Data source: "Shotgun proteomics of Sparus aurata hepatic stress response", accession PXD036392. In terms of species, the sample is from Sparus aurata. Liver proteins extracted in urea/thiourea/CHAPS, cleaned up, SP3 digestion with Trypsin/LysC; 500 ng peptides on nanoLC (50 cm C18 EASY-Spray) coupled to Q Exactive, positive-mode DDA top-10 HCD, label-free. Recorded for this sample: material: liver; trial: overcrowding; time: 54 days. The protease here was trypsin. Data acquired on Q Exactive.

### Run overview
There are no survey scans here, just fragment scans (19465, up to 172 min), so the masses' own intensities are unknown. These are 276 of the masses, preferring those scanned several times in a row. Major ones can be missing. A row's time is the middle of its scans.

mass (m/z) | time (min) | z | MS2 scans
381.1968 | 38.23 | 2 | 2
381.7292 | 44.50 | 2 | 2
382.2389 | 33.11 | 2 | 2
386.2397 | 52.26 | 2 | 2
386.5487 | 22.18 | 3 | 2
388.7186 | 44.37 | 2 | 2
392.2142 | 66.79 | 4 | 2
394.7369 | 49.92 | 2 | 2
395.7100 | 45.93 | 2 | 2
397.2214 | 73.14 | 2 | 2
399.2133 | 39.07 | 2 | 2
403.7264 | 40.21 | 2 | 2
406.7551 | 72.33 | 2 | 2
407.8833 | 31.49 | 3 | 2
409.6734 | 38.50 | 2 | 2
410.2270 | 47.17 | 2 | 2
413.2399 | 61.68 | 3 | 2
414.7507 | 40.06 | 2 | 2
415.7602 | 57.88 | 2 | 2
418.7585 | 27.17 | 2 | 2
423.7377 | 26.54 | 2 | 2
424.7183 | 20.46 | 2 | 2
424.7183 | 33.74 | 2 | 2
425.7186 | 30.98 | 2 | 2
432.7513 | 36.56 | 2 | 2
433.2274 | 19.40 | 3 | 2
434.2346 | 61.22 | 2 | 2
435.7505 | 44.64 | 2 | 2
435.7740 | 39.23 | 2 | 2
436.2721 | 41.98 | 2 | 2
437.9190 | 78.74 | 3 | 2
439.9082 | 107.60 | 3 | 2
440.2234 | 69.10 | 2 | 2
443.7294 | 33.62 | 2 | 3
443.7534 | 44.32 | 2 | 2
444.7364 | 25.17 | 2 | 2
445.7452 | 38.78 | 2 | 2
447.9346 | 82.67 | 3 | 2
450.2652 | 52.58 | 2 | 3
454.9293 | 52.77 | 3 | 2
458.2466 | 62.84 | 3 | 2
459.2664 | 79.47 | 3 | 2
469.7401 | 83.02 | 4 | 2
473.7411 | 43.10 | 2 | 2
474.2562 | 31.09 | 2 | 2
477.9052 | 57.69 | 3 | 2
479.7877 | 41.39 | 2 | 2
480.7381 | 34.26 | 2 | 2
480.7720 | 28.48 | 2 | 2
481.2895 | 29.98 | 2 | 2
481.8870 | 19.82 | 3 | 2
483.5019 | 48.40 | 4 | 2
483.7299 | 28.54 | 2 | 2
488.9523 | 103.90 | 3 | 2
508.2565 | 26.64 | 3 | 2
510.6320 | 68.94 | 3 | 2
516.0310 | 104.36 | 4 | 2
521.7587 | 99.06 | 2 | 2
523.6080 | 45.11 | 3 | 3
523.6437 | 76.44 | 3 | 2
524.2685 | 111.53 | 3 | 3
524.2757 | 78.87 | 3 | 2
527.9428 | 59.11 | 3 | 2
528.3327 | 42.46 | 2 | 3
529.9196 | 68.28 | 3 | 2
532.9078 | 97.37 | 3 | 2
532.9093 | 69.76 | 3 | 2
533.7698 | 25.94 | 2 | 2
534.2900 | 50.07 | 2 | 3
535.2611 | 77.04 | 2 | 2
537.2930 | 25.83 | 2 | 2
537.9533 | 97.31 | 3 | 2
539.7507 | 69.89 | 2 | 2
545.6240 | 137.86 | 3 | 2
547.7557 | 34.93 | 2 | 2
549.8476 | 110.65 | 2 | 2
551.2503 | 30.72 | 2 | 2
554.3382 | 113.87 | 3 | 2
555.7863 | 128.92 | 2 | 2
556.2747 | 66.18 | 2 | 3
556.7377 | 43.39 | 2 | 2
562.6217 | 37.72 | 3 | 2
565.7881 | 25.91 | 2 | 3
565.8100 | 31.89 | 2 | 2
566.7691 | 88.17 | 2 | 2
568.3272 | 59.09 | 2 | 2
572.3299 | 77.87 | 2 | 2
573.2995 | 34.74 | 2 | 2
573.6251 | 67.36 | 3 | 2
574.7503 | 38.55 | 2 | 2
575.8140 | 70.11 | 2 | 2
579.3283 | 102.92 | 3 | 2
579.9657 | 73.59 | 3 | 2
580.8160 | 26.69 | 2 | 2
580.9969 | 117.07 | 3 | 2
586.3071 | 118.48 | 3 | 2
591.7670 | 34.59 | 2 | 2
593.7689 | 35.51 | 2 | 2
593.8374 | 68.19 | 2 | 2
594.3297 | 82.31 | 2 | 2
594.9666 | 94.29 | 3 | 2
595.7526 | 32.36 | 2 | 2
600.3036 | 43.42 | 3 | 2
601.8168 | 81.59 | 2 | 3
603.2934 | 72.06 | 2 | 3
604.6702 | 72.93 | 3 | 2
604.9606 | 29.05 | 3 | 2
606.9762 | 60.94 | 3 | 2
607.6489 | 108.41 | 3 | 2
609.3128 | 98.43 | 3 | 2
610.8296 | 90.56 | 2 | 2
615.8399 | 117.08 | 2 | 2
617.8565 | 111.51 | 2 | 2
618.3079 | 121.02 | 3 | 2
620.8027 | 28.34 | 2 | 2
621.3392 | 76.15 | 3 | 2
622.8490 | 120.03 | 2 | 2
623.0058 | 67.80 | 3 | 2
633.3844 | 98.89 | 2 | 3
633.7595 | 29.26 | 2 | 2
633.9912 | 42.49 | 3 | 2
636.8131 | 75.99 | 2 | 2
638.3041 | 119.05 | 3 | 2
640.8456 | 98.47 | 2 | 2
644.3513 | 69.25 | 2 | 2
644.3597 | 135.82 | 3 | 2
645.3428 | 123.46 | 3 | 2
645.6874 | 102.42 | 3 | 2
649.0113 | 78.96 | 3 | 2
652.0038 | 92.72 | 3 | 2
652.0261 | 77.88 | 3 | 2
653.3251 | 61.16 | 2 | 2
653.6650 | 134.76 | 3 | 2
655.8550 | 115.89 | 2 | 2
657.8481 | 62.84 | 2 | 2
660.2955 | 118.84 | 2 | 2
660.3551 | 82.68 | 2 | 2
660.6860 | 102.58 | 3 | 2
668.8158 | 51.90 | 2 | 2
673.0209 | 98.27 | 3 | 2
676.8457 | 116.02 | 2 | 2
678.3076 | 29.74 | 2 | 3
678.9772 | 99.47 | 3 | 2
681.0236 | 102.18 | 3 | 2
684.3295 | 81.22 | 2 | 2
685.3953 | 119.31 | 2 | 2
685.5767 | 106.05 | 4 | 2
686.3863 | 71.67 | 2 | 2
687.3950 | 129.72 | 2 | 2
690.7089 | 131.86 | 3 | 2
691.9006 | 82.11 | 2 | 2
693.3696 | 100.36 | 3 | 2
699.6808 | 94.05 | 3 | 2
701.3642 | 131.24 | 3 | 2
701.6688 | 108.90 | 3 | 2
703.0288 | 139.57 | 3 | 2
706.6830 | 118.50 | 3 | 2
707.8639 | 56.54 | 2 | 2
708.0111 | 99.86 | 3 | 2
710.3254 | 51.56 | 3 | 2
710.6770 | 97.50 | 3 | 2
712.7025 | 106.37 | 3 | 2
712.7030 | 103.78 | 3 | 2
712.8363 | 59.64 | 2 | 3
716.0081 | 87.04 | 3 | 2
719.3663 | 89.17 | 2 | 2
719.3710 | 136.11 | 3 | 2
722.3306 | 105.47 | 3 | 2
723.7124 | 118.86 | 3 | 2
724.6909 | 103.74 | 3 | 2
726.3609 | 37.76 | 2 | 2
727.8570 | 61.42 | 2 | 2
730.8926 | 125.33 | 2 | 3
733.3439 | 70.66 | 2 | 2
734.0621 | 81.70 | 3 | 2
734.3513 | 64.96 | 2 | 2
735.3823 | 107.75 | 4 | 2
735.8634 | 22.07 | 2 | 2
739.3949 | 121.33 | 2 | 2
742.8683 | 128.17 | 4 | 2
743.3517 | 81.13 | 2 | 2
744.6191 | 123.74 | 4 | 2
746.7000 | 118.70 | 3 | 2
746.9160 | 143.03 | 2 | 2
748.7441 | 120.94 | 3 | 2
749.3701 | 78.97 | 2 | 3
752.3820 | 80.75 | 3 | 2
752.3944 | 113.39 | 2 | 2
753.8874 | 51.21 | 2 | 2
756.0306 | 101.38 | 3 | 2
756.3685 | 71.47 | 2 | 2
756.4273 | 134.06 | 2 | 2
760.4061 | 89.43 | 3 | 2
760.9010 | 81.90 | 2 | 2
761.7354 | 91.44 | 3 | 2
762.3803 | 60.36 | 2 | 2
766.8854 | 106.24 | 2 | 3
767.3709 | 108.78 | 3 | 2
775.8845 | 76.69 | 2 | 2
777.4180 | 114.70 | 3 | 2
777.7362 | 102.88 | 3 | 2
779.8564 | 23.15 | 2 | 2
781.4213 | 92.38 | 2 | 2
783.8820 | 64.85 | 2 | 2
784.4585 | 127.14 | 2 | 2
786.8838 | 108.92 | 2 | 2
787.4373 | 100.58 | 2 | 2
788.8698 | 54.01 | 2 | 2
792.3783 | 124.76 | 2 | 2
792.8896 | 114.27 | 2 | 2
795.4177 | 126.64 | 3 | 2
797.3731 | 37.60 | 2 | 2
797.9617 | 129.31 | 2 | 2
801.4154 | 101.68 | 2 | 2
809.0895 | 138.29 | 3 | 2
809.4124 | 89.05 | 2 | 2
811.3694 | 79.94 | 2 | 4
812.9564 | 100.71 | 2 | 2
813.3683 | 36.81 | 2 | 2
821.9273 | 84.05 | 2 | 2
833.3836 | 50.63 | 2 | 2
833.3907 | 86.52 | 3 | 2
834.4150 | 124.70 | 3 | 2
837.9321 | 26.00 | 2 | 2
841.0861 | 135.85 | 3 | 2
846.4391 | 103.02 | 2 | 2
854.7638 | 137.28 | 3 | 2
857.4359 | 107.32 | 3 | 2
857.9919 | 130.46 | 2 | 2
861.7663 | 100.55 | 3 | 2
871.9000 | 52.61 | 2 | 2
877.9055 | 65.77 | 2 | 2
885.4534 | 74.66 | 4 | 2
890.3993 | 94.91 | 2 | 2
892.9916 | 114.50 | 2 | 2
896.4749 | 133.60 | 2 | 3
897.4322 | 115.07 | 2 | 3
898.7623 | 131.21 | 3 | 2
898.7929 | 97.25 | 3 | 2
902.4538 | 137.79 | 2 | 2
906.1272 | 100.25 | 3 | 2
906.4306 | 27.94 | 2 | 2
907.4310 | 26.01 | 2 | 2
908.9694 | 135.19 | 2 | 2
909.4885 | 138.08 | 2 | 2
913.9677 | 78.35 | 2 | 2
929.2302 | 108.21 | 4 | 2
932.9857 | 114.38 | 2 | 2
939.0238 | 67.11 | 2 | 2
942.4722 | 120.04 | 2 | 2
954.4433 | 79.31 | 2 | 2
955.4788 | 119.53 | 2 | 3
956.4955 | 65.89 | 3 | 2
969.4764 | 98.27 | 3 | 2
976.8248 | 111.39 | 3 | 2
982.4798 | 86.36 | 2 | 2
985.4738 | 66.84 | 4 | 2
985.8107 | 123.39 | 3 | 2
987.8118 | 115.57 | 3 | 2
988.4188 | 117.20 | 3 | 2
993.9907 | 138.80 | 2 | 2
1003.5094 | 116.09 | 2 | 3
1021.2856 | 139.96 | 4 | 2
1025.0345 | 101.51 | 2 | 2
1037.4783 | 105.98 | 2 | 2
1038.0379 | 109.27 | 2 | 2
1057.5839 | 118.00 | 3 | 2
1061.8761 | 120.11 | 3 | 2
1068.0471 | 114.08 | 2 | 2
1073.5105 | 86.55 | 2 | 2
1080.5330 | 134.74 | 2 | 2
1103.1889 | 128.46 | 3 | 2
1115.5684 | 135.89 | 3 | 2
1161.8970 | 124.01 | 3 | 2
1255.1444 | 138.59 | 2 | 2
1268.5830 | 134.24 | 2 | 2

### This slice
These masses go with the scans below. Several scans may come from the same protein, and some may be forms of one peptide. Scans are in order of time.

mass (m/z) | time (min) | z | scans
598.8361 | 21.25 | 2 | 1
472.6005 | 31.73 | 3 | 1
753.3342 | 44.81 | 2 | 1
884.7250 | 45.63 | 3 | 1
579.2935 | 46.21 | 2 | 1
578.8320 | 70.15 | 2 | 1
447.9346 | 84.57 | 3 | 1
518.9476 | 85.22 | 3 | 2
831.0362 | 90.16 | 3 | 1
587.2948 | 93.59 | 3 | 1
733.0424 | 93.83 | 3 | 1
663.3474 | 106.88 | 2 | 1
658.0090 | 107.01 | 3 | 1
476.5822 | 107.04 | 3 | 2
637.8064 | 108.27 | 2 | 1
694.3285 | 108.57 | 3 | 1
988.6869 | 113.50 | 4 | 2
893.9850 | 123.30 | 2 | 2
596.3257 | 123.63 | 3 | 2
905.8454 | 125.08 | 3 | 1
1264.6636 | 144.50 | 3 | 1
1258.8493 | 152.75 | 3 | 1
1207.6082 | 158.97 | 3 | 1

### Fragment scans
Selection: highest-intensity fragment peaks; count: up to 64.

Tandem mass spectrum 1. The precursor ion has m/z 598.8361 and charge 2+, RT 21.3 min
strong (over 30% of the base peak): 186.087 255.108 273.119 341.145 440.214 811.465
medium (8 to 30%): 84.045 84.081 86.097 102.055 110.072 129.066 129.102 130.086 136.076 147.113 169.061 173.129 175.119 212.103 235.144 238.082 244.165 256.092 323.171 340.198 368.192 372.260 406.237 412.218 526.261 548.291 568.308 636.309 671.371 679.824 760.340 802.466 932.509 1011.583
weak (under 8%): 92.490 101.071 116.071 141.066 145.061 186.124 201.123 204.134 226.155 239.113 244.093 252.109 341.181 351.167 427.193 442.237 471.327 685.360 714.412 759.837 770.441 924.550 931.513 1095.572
Identified fragments: y1 +K at 147.11, y2 +P at 244.17, y3 +K at 372.26, y4 +V at 471.33, y6 +NE at 714.41, y7 +P at 811.47, y7++ at 406.24, y8 +I at 924.55, y9 +S at 1011.58, b2 +GQ at 186.09, b3 +S at 273.12, y1-H2O at 129.10, y1-NH3 at 130.09, y2-H2O at 226.16, b2-NH3 at 169.06, b3-H2O at 255.11, b3-NH3 at 256.09, b4-H2O at 368.19, internal SI-CO at 173.13, internal SI at 201.12, internal PN at 212.10, internal NE at 244.09, internal PNE at 341.15, internal SIPN at 412.22, internal PNEV at 440.21, internal PNEVK at 568.31, E-H2O immonium at 84.05, K-NH3 immonium at 84.08, L/I immonium at 86.10, Q immonium at 101.07, E immonium at 102.06
Proposed sequence: GQSIPNEVKPK - 99%
Protein: Zgc:136493 (LOC115579478, A0A671TRR3)
Probably co-isolated: STTHVPQELGK [z=2] - y2 at 204.13, b4 at 427.19, b5 at 526.26, y6 at 671.37, y7 at 770.44

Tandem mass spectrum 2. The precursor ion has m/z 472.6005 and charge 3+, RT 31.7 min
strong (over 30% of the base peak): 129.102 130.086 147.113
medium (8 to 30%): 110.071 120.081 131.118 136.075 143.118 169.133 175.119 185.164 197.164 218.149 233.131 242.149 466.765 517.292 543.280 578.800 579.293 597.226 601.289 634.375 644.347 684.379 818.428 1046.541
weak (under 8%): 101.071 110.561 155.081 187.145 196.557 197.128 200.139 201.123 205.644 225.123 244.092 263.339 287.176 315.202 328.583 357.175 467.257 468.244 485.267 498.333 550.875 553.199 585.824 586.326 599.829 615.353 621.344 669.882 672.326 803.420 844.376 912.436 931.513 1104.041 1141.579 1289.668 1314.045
Identified fragments: y1 +K at 147.11, y2 +A at 218.15, y7 at 818.43, y8 +L at 931.51, y9 +D at 1046.54, y11++ +LQ at 644.35, b4 at 485.27, b9++ at 543.28, b10++ +L at 599.83, y1-H2O at 129.10, y1-NH3 at 130.09, y2-H2O at 200.14, y2-NH3 at 201.12, y10-H2O++ at 578.80, y10-NH3++ at 579.29, b4-H2O at 467.26, b4-NH3 at 468.24, internal LQD at 357.18, Q immonium at 101.07
Proposed sequence: KLQDLTDRDLAK - 99%
Protein: Hypoxia up-regulated protein 1 (HYOU1, A0A671VD86)

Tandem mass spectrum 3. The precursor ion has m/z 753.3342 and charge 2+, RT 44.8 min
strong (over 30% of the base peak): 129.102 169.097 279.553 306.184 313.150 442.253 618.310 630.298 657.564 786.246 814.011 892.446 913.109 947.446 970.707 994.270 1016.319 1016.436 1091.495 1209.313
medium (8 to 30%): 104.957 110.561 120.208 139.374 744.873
Identified fragments: y6 at 618.31, y9 +PMT at 947.45, y11 +GS at 1091.50, y13++ +PA at 630.30, y1-H2O at 129.10, internal PAGS at 313.15
Proposed sequence: DMPAGSPMTPTSEGK - 90%
Protein: Adenosylhomocysteinase like 2 (AHCYL2, A0A671W028)

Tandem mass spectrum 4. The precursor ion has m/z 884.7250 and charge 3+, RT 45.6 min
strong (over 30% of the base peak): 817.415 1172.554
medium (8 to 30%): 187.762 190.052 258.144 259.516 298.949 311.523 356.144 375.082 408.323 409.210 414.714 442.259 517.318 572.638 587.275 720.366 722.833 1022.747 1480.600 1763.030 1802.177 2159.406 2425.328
Identified fragments: y8 at 720.37, y9 +P at 817.42, y9++ at 409.21, y12 +PEE at 1172.55, b13 at 1480.60, internal ASV at 258.14, internal PEE at 356.14
Proposed sequence: GLQREDFQDGSC[+57.0215]SPEEPGSGSASVR - 60%
Protein: EMAP like 3 (EML3, A0A671X4D2), if the peptide is right

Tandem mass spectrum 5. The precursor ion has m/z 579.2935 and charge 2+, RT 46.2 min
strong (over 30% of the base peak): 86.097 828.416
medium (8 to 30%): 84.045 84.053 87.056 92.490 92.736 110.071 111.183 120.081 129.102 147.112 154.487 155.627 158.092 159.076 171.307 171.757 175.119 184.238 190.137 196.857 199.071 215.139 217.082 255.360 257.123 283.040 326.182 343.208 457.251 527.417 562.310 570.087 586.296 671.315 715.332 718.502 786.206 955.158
Identified fragments: y1 +R at 175.12, y3 +PA at 343.21, y4 +N at 457.25, y5 +E at 586.30, y6 +E at 715.33, y7 +L at 828.42, b2 +ES at 217.08, y1-NH3 at 158.09, y3-NH3 at 326.18, b2-H2O at 199.07, E-H2O immonium at 84.05, L/I immonium at 86.10, N immonium at 87.06
Proposed sequence: ESILEENPAR - 99%
Protein: Caspase-1 (casp1, A8E0J8)

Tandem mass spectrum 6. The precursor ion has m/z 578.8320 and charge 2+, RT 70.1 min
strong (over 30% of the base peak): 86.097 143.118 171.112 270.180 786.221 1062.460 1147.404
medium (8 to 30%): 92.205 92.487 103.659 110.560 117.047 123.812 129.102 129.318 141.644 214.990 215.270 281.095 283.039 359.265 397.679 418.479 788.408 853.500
Identified fragments: y3 +LVK at 359.27, y7 at 788.41, b2 +GL at 171.11, b3 +V at 270.18, y1-H2O at 129.10, a2 at 143.12, L/I immonium at 86.10
Proposed sequence: GLVVDQDALVK - 90%
Protein: Zgc:136493 (LOC115579478, A0A671TRR3)

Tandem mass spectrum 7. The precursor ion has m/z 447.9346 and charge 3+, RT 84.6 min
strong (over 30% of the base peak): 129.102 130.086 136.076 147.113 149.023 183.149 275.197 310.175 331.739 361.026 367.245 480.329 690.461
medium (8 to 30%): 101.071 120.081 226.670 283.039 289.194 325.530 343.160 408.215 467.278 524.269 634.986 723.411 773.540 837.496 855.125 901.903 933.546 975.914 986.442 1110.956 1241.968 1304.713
Identified fragments: no assignments
Proposed sequence: unassigned

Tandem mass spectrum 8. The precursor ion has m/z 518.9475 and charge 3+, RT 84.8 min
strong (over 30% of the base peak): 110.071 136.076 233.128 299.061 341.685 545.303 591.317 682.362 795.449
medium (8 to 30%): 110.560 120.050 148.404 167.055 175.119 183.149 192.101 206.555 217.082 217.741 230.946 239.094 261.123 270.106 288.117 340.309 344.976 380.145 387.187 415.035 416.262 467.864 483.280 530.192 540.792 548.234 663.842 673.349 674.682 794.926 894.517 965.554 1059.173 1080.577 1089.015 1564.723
Identified fragments: y1 +R at 175.12, y3 +IQ at 416.26, y4 +E at 545.30, y5 +H at 682.36, y5++ at 341.69, y6 +I at 795.45, y7 +V at 894.52, y8 +A at 965.55, y8++ at 483.28, y9 +D at 1080.58, y9++ at 540.79, y10++ +T at 591.32, y11-H2O++ at 663.84, a2 at 183.15, internal TD at 217.08, internal PY-CO at 233.13, internal PY at 261.12, internal TDA-H2O at 270.11, internal TDA at 288.12, internal YTD at 380.15, internal TDAV at 387.19, internal PYTDA at 548.23, H immonium at 110.07, Y immonium at 136.08
Proposed sequence: LPYTDAVIHEIQR - 99%
Protein: Cytochrome P450, family 2, subfamily N, polypeptide 13 (LOC115592003, A0A671VYZ4)

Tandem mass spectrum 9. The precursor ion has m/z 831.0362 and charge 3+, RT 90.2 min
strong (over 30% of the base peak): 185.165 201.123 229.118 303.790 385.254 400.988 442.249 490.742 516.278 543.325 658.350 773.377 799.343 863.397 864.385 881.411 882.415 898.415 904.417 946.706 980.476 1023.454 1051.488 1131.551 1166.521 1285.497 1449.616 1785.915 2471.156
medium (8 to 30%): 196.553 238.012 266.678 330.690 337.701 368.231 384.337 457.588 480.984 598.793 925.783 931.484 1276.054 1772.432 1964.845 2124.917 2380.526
Identified fragments: y3 +PIR at 385.25, y5 +GT at 543.33, y6 +D at 658.35, y7 +D at 773.38, y8 +M at 904.42, y9 +F at 1051.49, y10 +D at 1166.52, b8 at 881.41, b9 +V at 980.48, b9++ at 490.74, y3-NH3 at 368.23, b8-H2O at 863.40, b8-NH3 at 864.39
Proposed sequence: QHQTGSLEVESEDFMDDGTPIR - 90%
Protein: 5-oxoprolinase, ATP-hydrolysing (OPLAH, A0A671WEW8)

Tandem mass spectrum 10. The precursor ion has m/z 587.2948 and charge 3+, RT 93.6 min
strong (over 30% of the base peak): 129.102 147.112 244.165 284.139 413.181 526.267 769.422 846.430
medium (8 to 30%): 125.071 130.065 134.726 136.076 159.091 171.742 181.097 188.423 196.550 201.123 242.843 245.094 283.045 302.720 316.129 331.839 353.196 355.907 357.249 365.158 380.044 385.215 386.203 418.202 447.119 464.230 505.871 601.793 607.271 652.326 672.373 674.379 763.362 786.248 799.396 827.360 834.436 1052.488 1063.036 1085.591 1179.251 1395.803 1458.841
Identified fragments: y1 +K at 147.11, y2 +P at 244.17, y3 +I at 357.25, y5 +WE at 672.37, y6 +P at 769.42, y6++ at 385.22, b2 +M[+15.9949]P at 245.09, y1-H2O at 129.10, b2-CH4SO at 181.10, b6-CH4SO at 652.33, b7-CH4SO at 799.40, internal PWE at 413.18, internal PWEI at 526.27, W immonium at 159.09
Proposed sequence: M[+15.9949]PLKDDFQPWEIPK - 90%
Protein: Ependymin-2-like (LOC115590600, A0A671U347)

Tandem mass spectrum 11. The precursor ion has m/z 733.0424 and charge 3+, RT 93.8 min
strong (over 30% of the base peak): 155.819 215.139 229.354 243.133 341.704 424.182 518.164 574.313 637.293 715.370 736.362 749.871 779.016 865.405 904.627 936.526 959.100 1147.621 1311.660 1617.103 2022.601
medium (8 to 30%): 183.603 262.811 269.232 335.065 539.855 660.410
Identified fragments: y8 at 936.53, y10 +PN at 1147.62, y10++ at 574.31, b2 +EL at 243.13, a2 at 215.14
Proposed sequence: ELLTEAETYPNTTLNFGRK - 60%
Protein: Kynurenine 3-monooxygenase (KMO, A0A671TRG2), if the peptide is right

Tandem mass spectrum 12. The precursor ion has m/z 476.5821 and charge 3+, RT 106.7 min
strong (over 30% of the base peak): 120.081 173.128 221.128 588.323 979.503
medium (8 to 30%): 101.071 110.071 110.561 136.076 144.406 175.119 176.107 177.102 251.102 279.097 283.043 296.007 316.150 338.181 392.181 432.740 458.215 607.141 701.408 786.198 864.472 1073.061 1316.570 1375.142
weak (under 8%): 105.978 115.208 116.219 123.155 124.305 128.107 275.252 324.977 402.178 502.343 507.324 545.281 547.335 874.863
Identified fragments: y1 +R at 175.12, y2 +Y at 338.18, y4 +LH at 588.32, y5 +L at 701.41, y6 +Y at 864.47, y6++ at 432.74, y7 +D at 979.50, y3-NH3 at 458.22, a2 at 221.13, internal DY-CO at 251.10, internal DY at 279.10, internal TVD at 316.15, internal DYL at 392.18, H immonium at 110.07, F immonium at 120.08, Y immonium at 136.08
Proposed sequence: TFTVDYLLHYR - 99%
Protein: Ependymin-2-like (LOC115590600, A0A671U347)

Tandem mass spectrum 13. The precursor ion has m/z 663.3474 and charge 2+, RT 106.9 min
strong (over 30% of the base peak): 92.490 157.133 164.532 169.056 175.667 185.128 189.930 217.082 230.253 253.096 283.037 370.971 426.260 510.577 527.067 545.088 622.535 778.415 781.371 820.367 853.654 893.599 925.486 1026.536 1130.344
Identified fragments: y7 at 778.42, y8 +F at 925.49, y9 +T at 1026.54, b2 +LA at 185.13, a2 at 157.13
Proposed sequence: LADTFGNVFSVR - 90%
Protein: Cytochrome P450, family 2, subfamily N, polypeptide 13 (LOC115592003, A0A671VYZ4)

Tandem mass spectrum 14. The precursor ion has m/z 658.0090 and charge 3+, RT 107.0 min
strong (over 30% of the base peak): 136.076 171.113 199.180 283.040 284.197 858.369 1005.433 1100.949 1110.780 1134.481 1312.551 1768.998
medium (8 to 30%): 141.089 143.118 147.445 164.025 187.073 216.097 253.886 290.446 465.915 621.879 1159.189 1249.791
Identified fragments: y7 at 858.37, y8 +F at 1005.43, y9 +E at 1134.48, b2 +VA at 171.11, b3 +L at 284.20, a2 at 143.12
Proposed sequence: VALLITNIEFTDESHNR - 90%
Protein: Caspase-1 (casp1, A8E0J8)

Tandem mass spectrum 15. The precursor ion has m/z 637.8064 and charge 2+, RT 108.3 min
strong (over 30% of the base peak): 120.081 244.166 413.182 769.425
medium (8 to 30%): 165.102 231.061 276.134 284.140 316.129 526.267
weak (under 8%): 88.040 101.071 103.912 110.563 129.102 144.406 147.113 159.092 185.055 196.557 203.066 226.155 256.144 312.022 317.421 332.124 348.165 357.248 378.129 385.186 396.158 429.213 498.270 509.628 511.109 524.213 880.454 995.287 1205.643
Against scan 10, this peptide measures about 485.26 Da lighter. Shared peaks include that scan's y1, y2, y3 and y6.
Identified fragments: y1 +K at 147.11, y2 +P at 244.17, y3 +I at 357.25, y6 +PWE at 769.43, b2 +DD at 231.06, b3 +F at 378.13, y1-H2O at 129.10, y2-H2O at 226.16, y7-NH3 at 880.45, a1 at 88.04, a2 at 203.07, internal PW-CO at 256.14, internal FQ at 276.13, internal PW at 284.14, internal WE at 316.13, internal PWE at 413.18, internal WEI at 429.21, internal PWEI at 526.27, Q immonium at 101.07, F immonium at 120.08, W immonium at 159.09
Proposed sequence: DDFQPWEIPK - 99%
Protein: Ependymin-2-like (LOC115590600, A0A671U347)

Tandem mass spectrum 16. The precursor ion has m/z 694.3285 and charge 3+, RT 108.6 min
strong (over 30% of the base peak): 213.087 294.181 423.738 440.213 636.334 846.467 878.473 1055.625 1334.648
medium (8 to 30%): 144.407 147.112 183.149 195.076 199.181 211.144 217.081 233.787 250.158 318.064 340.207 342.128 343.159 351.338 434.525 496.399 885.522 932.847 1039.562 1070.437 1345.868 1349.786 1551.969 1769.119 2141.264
Identified fragments: y1 +K at 147.11, y2 +F at 294.18, y5 +NDI at 636.33, y7 +PI at 846.47, y7++ at 423.74, y11 at 1334.65, b2-H2O at 213.09, internal PDE at 342.13, internal IND at 343.16, internal PIND at 440.21
Proposed sequence: ETSGDEKPDEFPINDIFK - 90%
Protein: Caspase-1 (casp1, A8E0J8)

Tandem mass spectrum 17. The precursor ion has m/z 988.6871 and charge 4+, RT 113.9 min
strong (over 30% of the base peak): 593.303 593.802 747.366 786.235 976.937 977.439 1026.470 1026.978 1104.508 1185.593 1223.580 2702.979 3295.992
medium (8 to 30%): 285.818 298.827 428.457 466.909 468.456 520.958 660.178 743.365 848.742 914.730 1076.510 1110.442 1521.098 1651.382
Identified fragments: no assignments
Proposed sequence: no reliable match

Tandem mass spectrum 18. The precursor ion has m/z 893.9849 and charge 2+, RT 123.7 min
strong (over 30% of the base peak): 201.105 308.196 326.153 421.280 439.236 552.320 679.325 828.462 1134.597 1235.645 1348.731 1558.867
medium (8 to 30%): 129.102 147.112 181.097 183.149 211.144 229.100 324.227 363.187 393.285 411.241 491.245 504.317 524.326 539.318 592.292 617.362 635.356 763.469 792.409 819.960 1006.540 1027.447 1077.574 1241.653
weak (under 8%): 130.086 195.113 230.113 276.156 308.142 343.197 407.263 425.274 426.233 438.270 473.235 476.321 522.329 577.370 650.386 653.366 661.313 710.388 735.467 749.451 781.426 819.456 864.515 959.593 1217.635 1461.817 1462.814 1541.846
Identified fragments: y1 +K at 147.11, y2 +E at 276.16, y3 +S at 363.19, y4 +Q at 491.25, y5 +T at 592.29, y6 +S at 679.33, y7 +I at 792.41, y9 +LT at 1006.54, y10 +A at 1077.57, y11 +G at 1134.60, y12 +T at 1235.65, y13 +L at 1348.73, y14 +L at 1461.82, y15 +P at 1558.87, y16++ +P at 828.46, b2 +MP at 229.10, b3 +P at 326.15, b4 +L at 439.24, b5 +L at 552.32, b6 +T at 653.37, b7 +G at 710.39, b8 +A at 781.43, y1-H2O at 129.10, y1-NH3 at 130.09, y4-H2O at 473.24, y6-H2O at 661.31, y12-H2O at 1217.64, y15-NH3 at 1541.85, y16-H2O++ at 819.46, b3-H2O at 308.14, b6-H2O at 635.36, a2 at 201.11, a4 at 411.24, a5 at 524.33, internal PL-CO at 183.15, internal PP at 195.11, internal PL at 211.14, internal TQ at 230.11, internal PPL at 308.20, internal PLL at 324.23, internal LTGA at 343.20, internal PPLL at 421.28, internal PLLT at 425.27, internal PPLLT at 522.33, y14 M+1 at 1462.81
Proposed sequence: MPPLLTGALTISTQSEK - 99%
Protein: Ependymin-2-like (LOC115590600, A0A671U347)

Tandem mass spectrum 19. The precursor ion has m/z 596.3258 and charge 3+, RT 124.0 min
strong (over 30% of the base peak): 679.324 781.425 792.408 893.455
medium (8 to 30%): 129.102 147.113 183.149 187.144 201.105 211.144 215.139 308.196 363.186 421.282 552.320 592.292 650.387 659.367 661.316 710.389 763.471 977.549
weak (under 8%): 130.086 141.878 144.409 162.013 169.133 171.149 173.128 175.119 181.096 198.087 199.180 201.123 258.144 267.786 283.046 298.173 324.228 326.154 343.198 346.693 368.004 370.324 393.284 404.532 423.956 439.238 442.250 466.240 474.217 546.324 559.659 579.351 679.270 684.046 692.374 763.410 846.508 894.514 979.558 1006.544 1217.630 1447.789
The same neutral mass as scan 18, at another charge and at about the same time. The peaks in common include that scan's b7, b8, y1, y3, y5, y6, y7 and y9.
Identified fragments: y1 +K at 147.11, y3 +SE at 363.19, y5 +TQ at 592.29, y6 +S at 679.32, y7 +I at 792.41, y8 +T at 893.46, y9 +L at 1006.54, b3 +MPP at 326.15, b4 +L at 439.24, b5 +L at 552.32, b7 +TG at 710.39, b8 +A at 781.43, b9 +L at 894.51, y1-H2O at 129.10, y1-NH3 at 130.09, y2-H2O at 258.14, y4-NH3 at 474.22, y6-H2O at 661.32, y12-H2O at 1217.63, b7-H2O at 692.37, b8-H2O at 763.41, b10-H2O at 977.55, a2 at 201.11, internal IS-CO at 173.13, internal PL-CO at 183.15, internal LT-CO at 187.14, internal IS at 201.12, internal PL at 211.14, internal LT at 215.14, internal PPL at 308.20, internal PLL at 324.23, internal LTGA at 343.20, internal PPLL at 421.28, internal PPLLTG at 579.35
Proposed sequence: MPPLLTGALTISTQSEK - 99%
Protein: Ependymin-2-like (LOC115590600, A0A671U347)

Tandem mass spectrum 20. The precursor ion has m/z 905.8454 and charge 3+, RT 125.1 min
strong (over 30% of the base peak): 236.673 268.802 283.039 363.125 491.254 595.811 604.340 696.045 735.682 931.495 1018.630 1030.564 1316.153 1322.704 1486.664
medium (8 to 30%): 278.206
Identified fragments: y4 at 491.25, y5 +L at 604.34, y9 at 931.50, y10 +V at 1030.56, b10 at 1018.63
Proposed sequence: VIIPPGSILQPSQNAAVVGGNVLTSQR - 60%
Protein: 5-oxoprolinase, ATP-hydrolysing (OPLAH, A0A671WEW8), if the peptide is right

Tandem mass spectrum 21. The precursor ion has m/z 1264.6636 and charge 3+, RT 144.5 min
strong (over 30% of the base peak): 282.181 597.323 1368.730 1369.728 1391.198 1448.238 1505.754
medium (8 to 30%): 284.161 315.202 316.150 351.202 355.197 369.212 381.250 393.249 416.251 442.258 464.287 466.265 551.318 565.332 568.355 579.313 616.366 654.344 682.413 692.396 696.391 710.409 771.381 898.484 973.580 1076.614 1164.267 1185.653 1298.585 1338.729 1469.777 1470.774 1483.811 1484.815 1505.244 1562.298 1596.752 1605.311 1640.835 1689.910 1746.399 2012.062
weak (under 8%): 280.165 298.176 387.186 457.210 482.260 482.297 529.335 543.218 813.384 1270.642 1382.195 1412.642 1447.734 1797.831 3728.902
Identified fragments: y3 +APK at 315.20, y4 +T at 416.25, y5 +L at 529.34, y6 +S at 616.37, y9 +MLI at 973.58, y11 +PD at 1185.65, y14 +GLQ at 1483.81, y23++ at 1270.64, y26++ +PSG at 1391.20, y27++ +I at 1447.73, y28++ +D at 1505.24, y30++ +SI at 1605.31, y31++ +A at 1640.84, y33+++ +PI at 1164.27, b9 at 898.48, y3-NH3 at 298.18, y26-H2O++ at 1382.20, b3-H2O at 284.16, b6-H2O at 565.33, internal PIA at 282.18, internal SID at 316.15, internal IPSG at 355.20, internal PIAS at 369.21, internal VPIA at 381.25, internal ASID at 387.19, internal PDML at 457.21, internal PIASI at 482.30, internal PSGWD at 543.22, internal PIASID at 597.32, y14 M+1 at 1484.82, y28++ M+1 at 1505.75
Proposed sequence: TTVPIASIDIPSGWDVEQGRADGLQPDMLISLTAPK - 90%
Protein: NAD(P)H-hydrate epimerase (NAXE, A0A671Z005)

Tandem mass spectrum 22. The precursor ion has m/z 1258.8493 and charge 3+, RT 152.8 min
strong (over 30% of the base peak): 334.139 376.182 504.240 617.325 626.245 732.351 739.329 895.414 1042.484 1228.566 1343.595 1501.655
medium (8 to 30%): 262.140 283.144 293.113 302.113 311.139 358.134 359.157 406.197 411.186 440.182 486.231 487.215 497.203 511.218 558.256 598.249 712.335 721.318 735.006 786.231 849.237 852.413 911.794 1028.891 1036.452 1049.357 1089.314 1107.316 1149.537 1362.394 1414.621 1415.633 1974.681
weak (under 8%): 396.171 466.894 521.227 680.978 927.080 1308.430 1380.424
Identified fragments: y2 +DK at 262.14, y3 +N at 376.18, y4 +Q at 504.24, y5 +L at 617.33, y6 +D at 732.35, y7 +Y at 895.41, y8 +F at 1042.48, y9 +W at 1228.57, y10 +D at 1343.60, y11 +A at 1414.62, y12 +S at 1501.66, b3 +DAF at 334.14, b4 +Y at 497.20, b5 +E at 626.25, b6 +I at 739.33, b7 +I at 852.41, y3-NH3 at 359.16, y4-H2O at 486.23, y4-NH3 at 487.22, b6-H2O at 721.32, b9-H2O at 1036.45, b10-H2O at 1149.54, a5 at 598.25, internal FY-CO at 283.14, internal YE at 293.11, internal DW at 302.11, internal FY at 311.14, internal QND at 358.13, internal YEI at 406.20, internal FYE at 440.18, internal AFYE at 511.22, y11 M+1 at 1415.63
Proposed sequence: DAFYEIIDSLSGDDDDEDEESADWFYDLQNDK - 99%
Protein: trypsin (LOC115596837, A0A671WY39)

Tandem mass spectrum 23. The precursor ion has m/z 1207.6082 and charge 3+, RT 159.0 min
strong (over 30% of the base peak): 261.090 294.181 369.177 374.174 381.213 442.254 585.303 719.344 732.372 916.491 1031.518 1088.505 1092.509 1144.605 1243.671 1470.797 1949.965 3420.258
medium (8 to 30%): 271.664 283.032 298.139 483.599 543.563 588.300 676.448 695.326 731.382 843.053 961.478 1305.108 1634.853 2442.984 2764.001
Identified fragments: y2 +FK at 294.18, y3 +S at 381.21, y5 +GF at 585.30, y6 +F at 732.37, y8 +AI at 916.49, y9 +D at 1031.52, y10 +I at 1144.61, y11 +V at 1243.67, y13 +NL at 1470.80, b2 +ME at 261.09, b3 +I at 374.17, b6 +PFL at 731.38, b8 +TE at 961.48, b9 +M at 1092.51, internal PEA at 298.14, internal PEAA at 369.18, internal PFLTE at 588.30, internal PFLTEM at 719.34
Proposed sequence: MEIPFLTEMPEAAVIDEAYNLVIDAIFGFSFK - 90%
Protein: NAD(P)H-hydrate epimerase (NAXE, A0A671Z005)

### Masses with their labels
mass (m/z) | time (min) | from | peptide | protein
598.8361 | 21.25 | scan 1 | GQSIPNEVKPK | Zgc:136493 (A0A671TRR3)
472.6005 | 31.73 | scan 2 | KLQDLTDRDLAK | HYOU1
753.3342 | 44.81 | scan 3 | DMPAGSPMTPTSEGK | AHCYL2
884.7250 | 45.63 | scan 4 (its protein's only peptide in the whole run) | GLQREDFQDGSC[+57.0215]SPEEPGSGSASVR (uncertain) | EML3, if the peptide is right (rests on one peptide)
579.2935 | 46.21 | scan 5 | ESILEENPAR | casp1
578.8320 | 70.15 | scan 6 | GLVVDQDALVK | Zgc:136493 (A0A671TRR3)
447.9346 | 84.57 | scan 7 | not assigned | -
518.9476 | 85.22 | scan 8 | LPYTDAVIHEIQR | Cytochrome P450, family 2, subfamily N, polypeptide 13 (A0A671VYZ4)
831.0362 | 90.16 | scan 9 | QHQTGSLEVESEDFMDDGTPIR | OPLAH
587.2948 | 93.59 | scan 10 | M[+15.9949]PLKDDFQPWEIPK | Ependymin-2-like (A0A671U347)
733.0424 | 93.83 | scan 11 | ELLTEAETYPNTTLNFGRK (uncertain) | KMO, if the peptide is right
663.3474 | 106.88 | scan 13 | LADTFGNVFSVR | Cytochrome P450, family 2, subfamily N, polypeptide 13 (A0A671VYZ4)
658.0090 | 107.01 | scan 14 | VALLITNIEFTDESHNR | casp1
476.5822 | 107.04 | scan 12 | TFTVDYLLHYR | Ependymin-2-like (A0A671U347)
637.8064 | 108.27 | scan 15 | DDFQPWEIPK | Ependymin-2-like (A0A671U347)
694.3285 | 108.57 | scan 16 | ETSGDEKPDEFPINDIFK | casp1
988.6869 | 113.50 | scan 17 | not assigned | -
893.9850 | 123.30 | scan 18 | MPPLLTGALTISTQSEK | Ependymin-2-like (A0A671U347)
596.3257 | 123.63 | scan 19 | MPPLLTGALTISTQSEK | Ependymin-2-like (A0A671U347)
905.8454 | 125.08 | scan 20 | VIIPPGSILQPSQNAAVVGGNVLTSQR (uncertain) | OPLAH, if the peptide is right
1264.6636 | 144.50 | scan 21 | TTVPIASIDIPSGWDVEQGRADGLQPDMLISLTAPK | NAXE
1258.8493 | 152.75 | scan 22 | DAFYEIIDSLSGDDDDEDEESADWFYDLQNDK | trypsin (A0A671WY39)
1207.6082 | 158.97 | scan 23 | MEIPFLTEMPEAAVIDEAYNLVIDAIFGFSFK | NAXE

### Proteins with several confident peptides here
- Scans 1 and 6: 2 peptides of Zgc:136493 (LOC115579478, A0A671TRR3). These scans cover residues 283-293 and 356-366 of its 366 residues.
- Scans 5, 14 and 16: 3 peptides of Caspase-1 (casp1, A8E0J8). These scans cover residues 41-50, 146-162 and 234-251 of its 403 residues.
- Scans 8 and 13: 2 peptides of Cytochrome P450, family 2, subfamily N, polypeptide 13 (LOC115592003, A0A671VYZ4). These scans cover residues 65-76 and 355-367 of its 498 residues.
- Scans 10, 12, 15, 18 and 19: 4 peptides of Ependymin-2-like (LOC115590600, A0A671U347). These scans cover residues 24-40, 68-78 and 95-108 of its 213 residues.
- Scans 21 and 23: 2 peptides of NAD(P)H-hydrate epimerase (NAXE, A0A671Z005). These scans cover residues 158-189 and 206-241 of its 283 residues.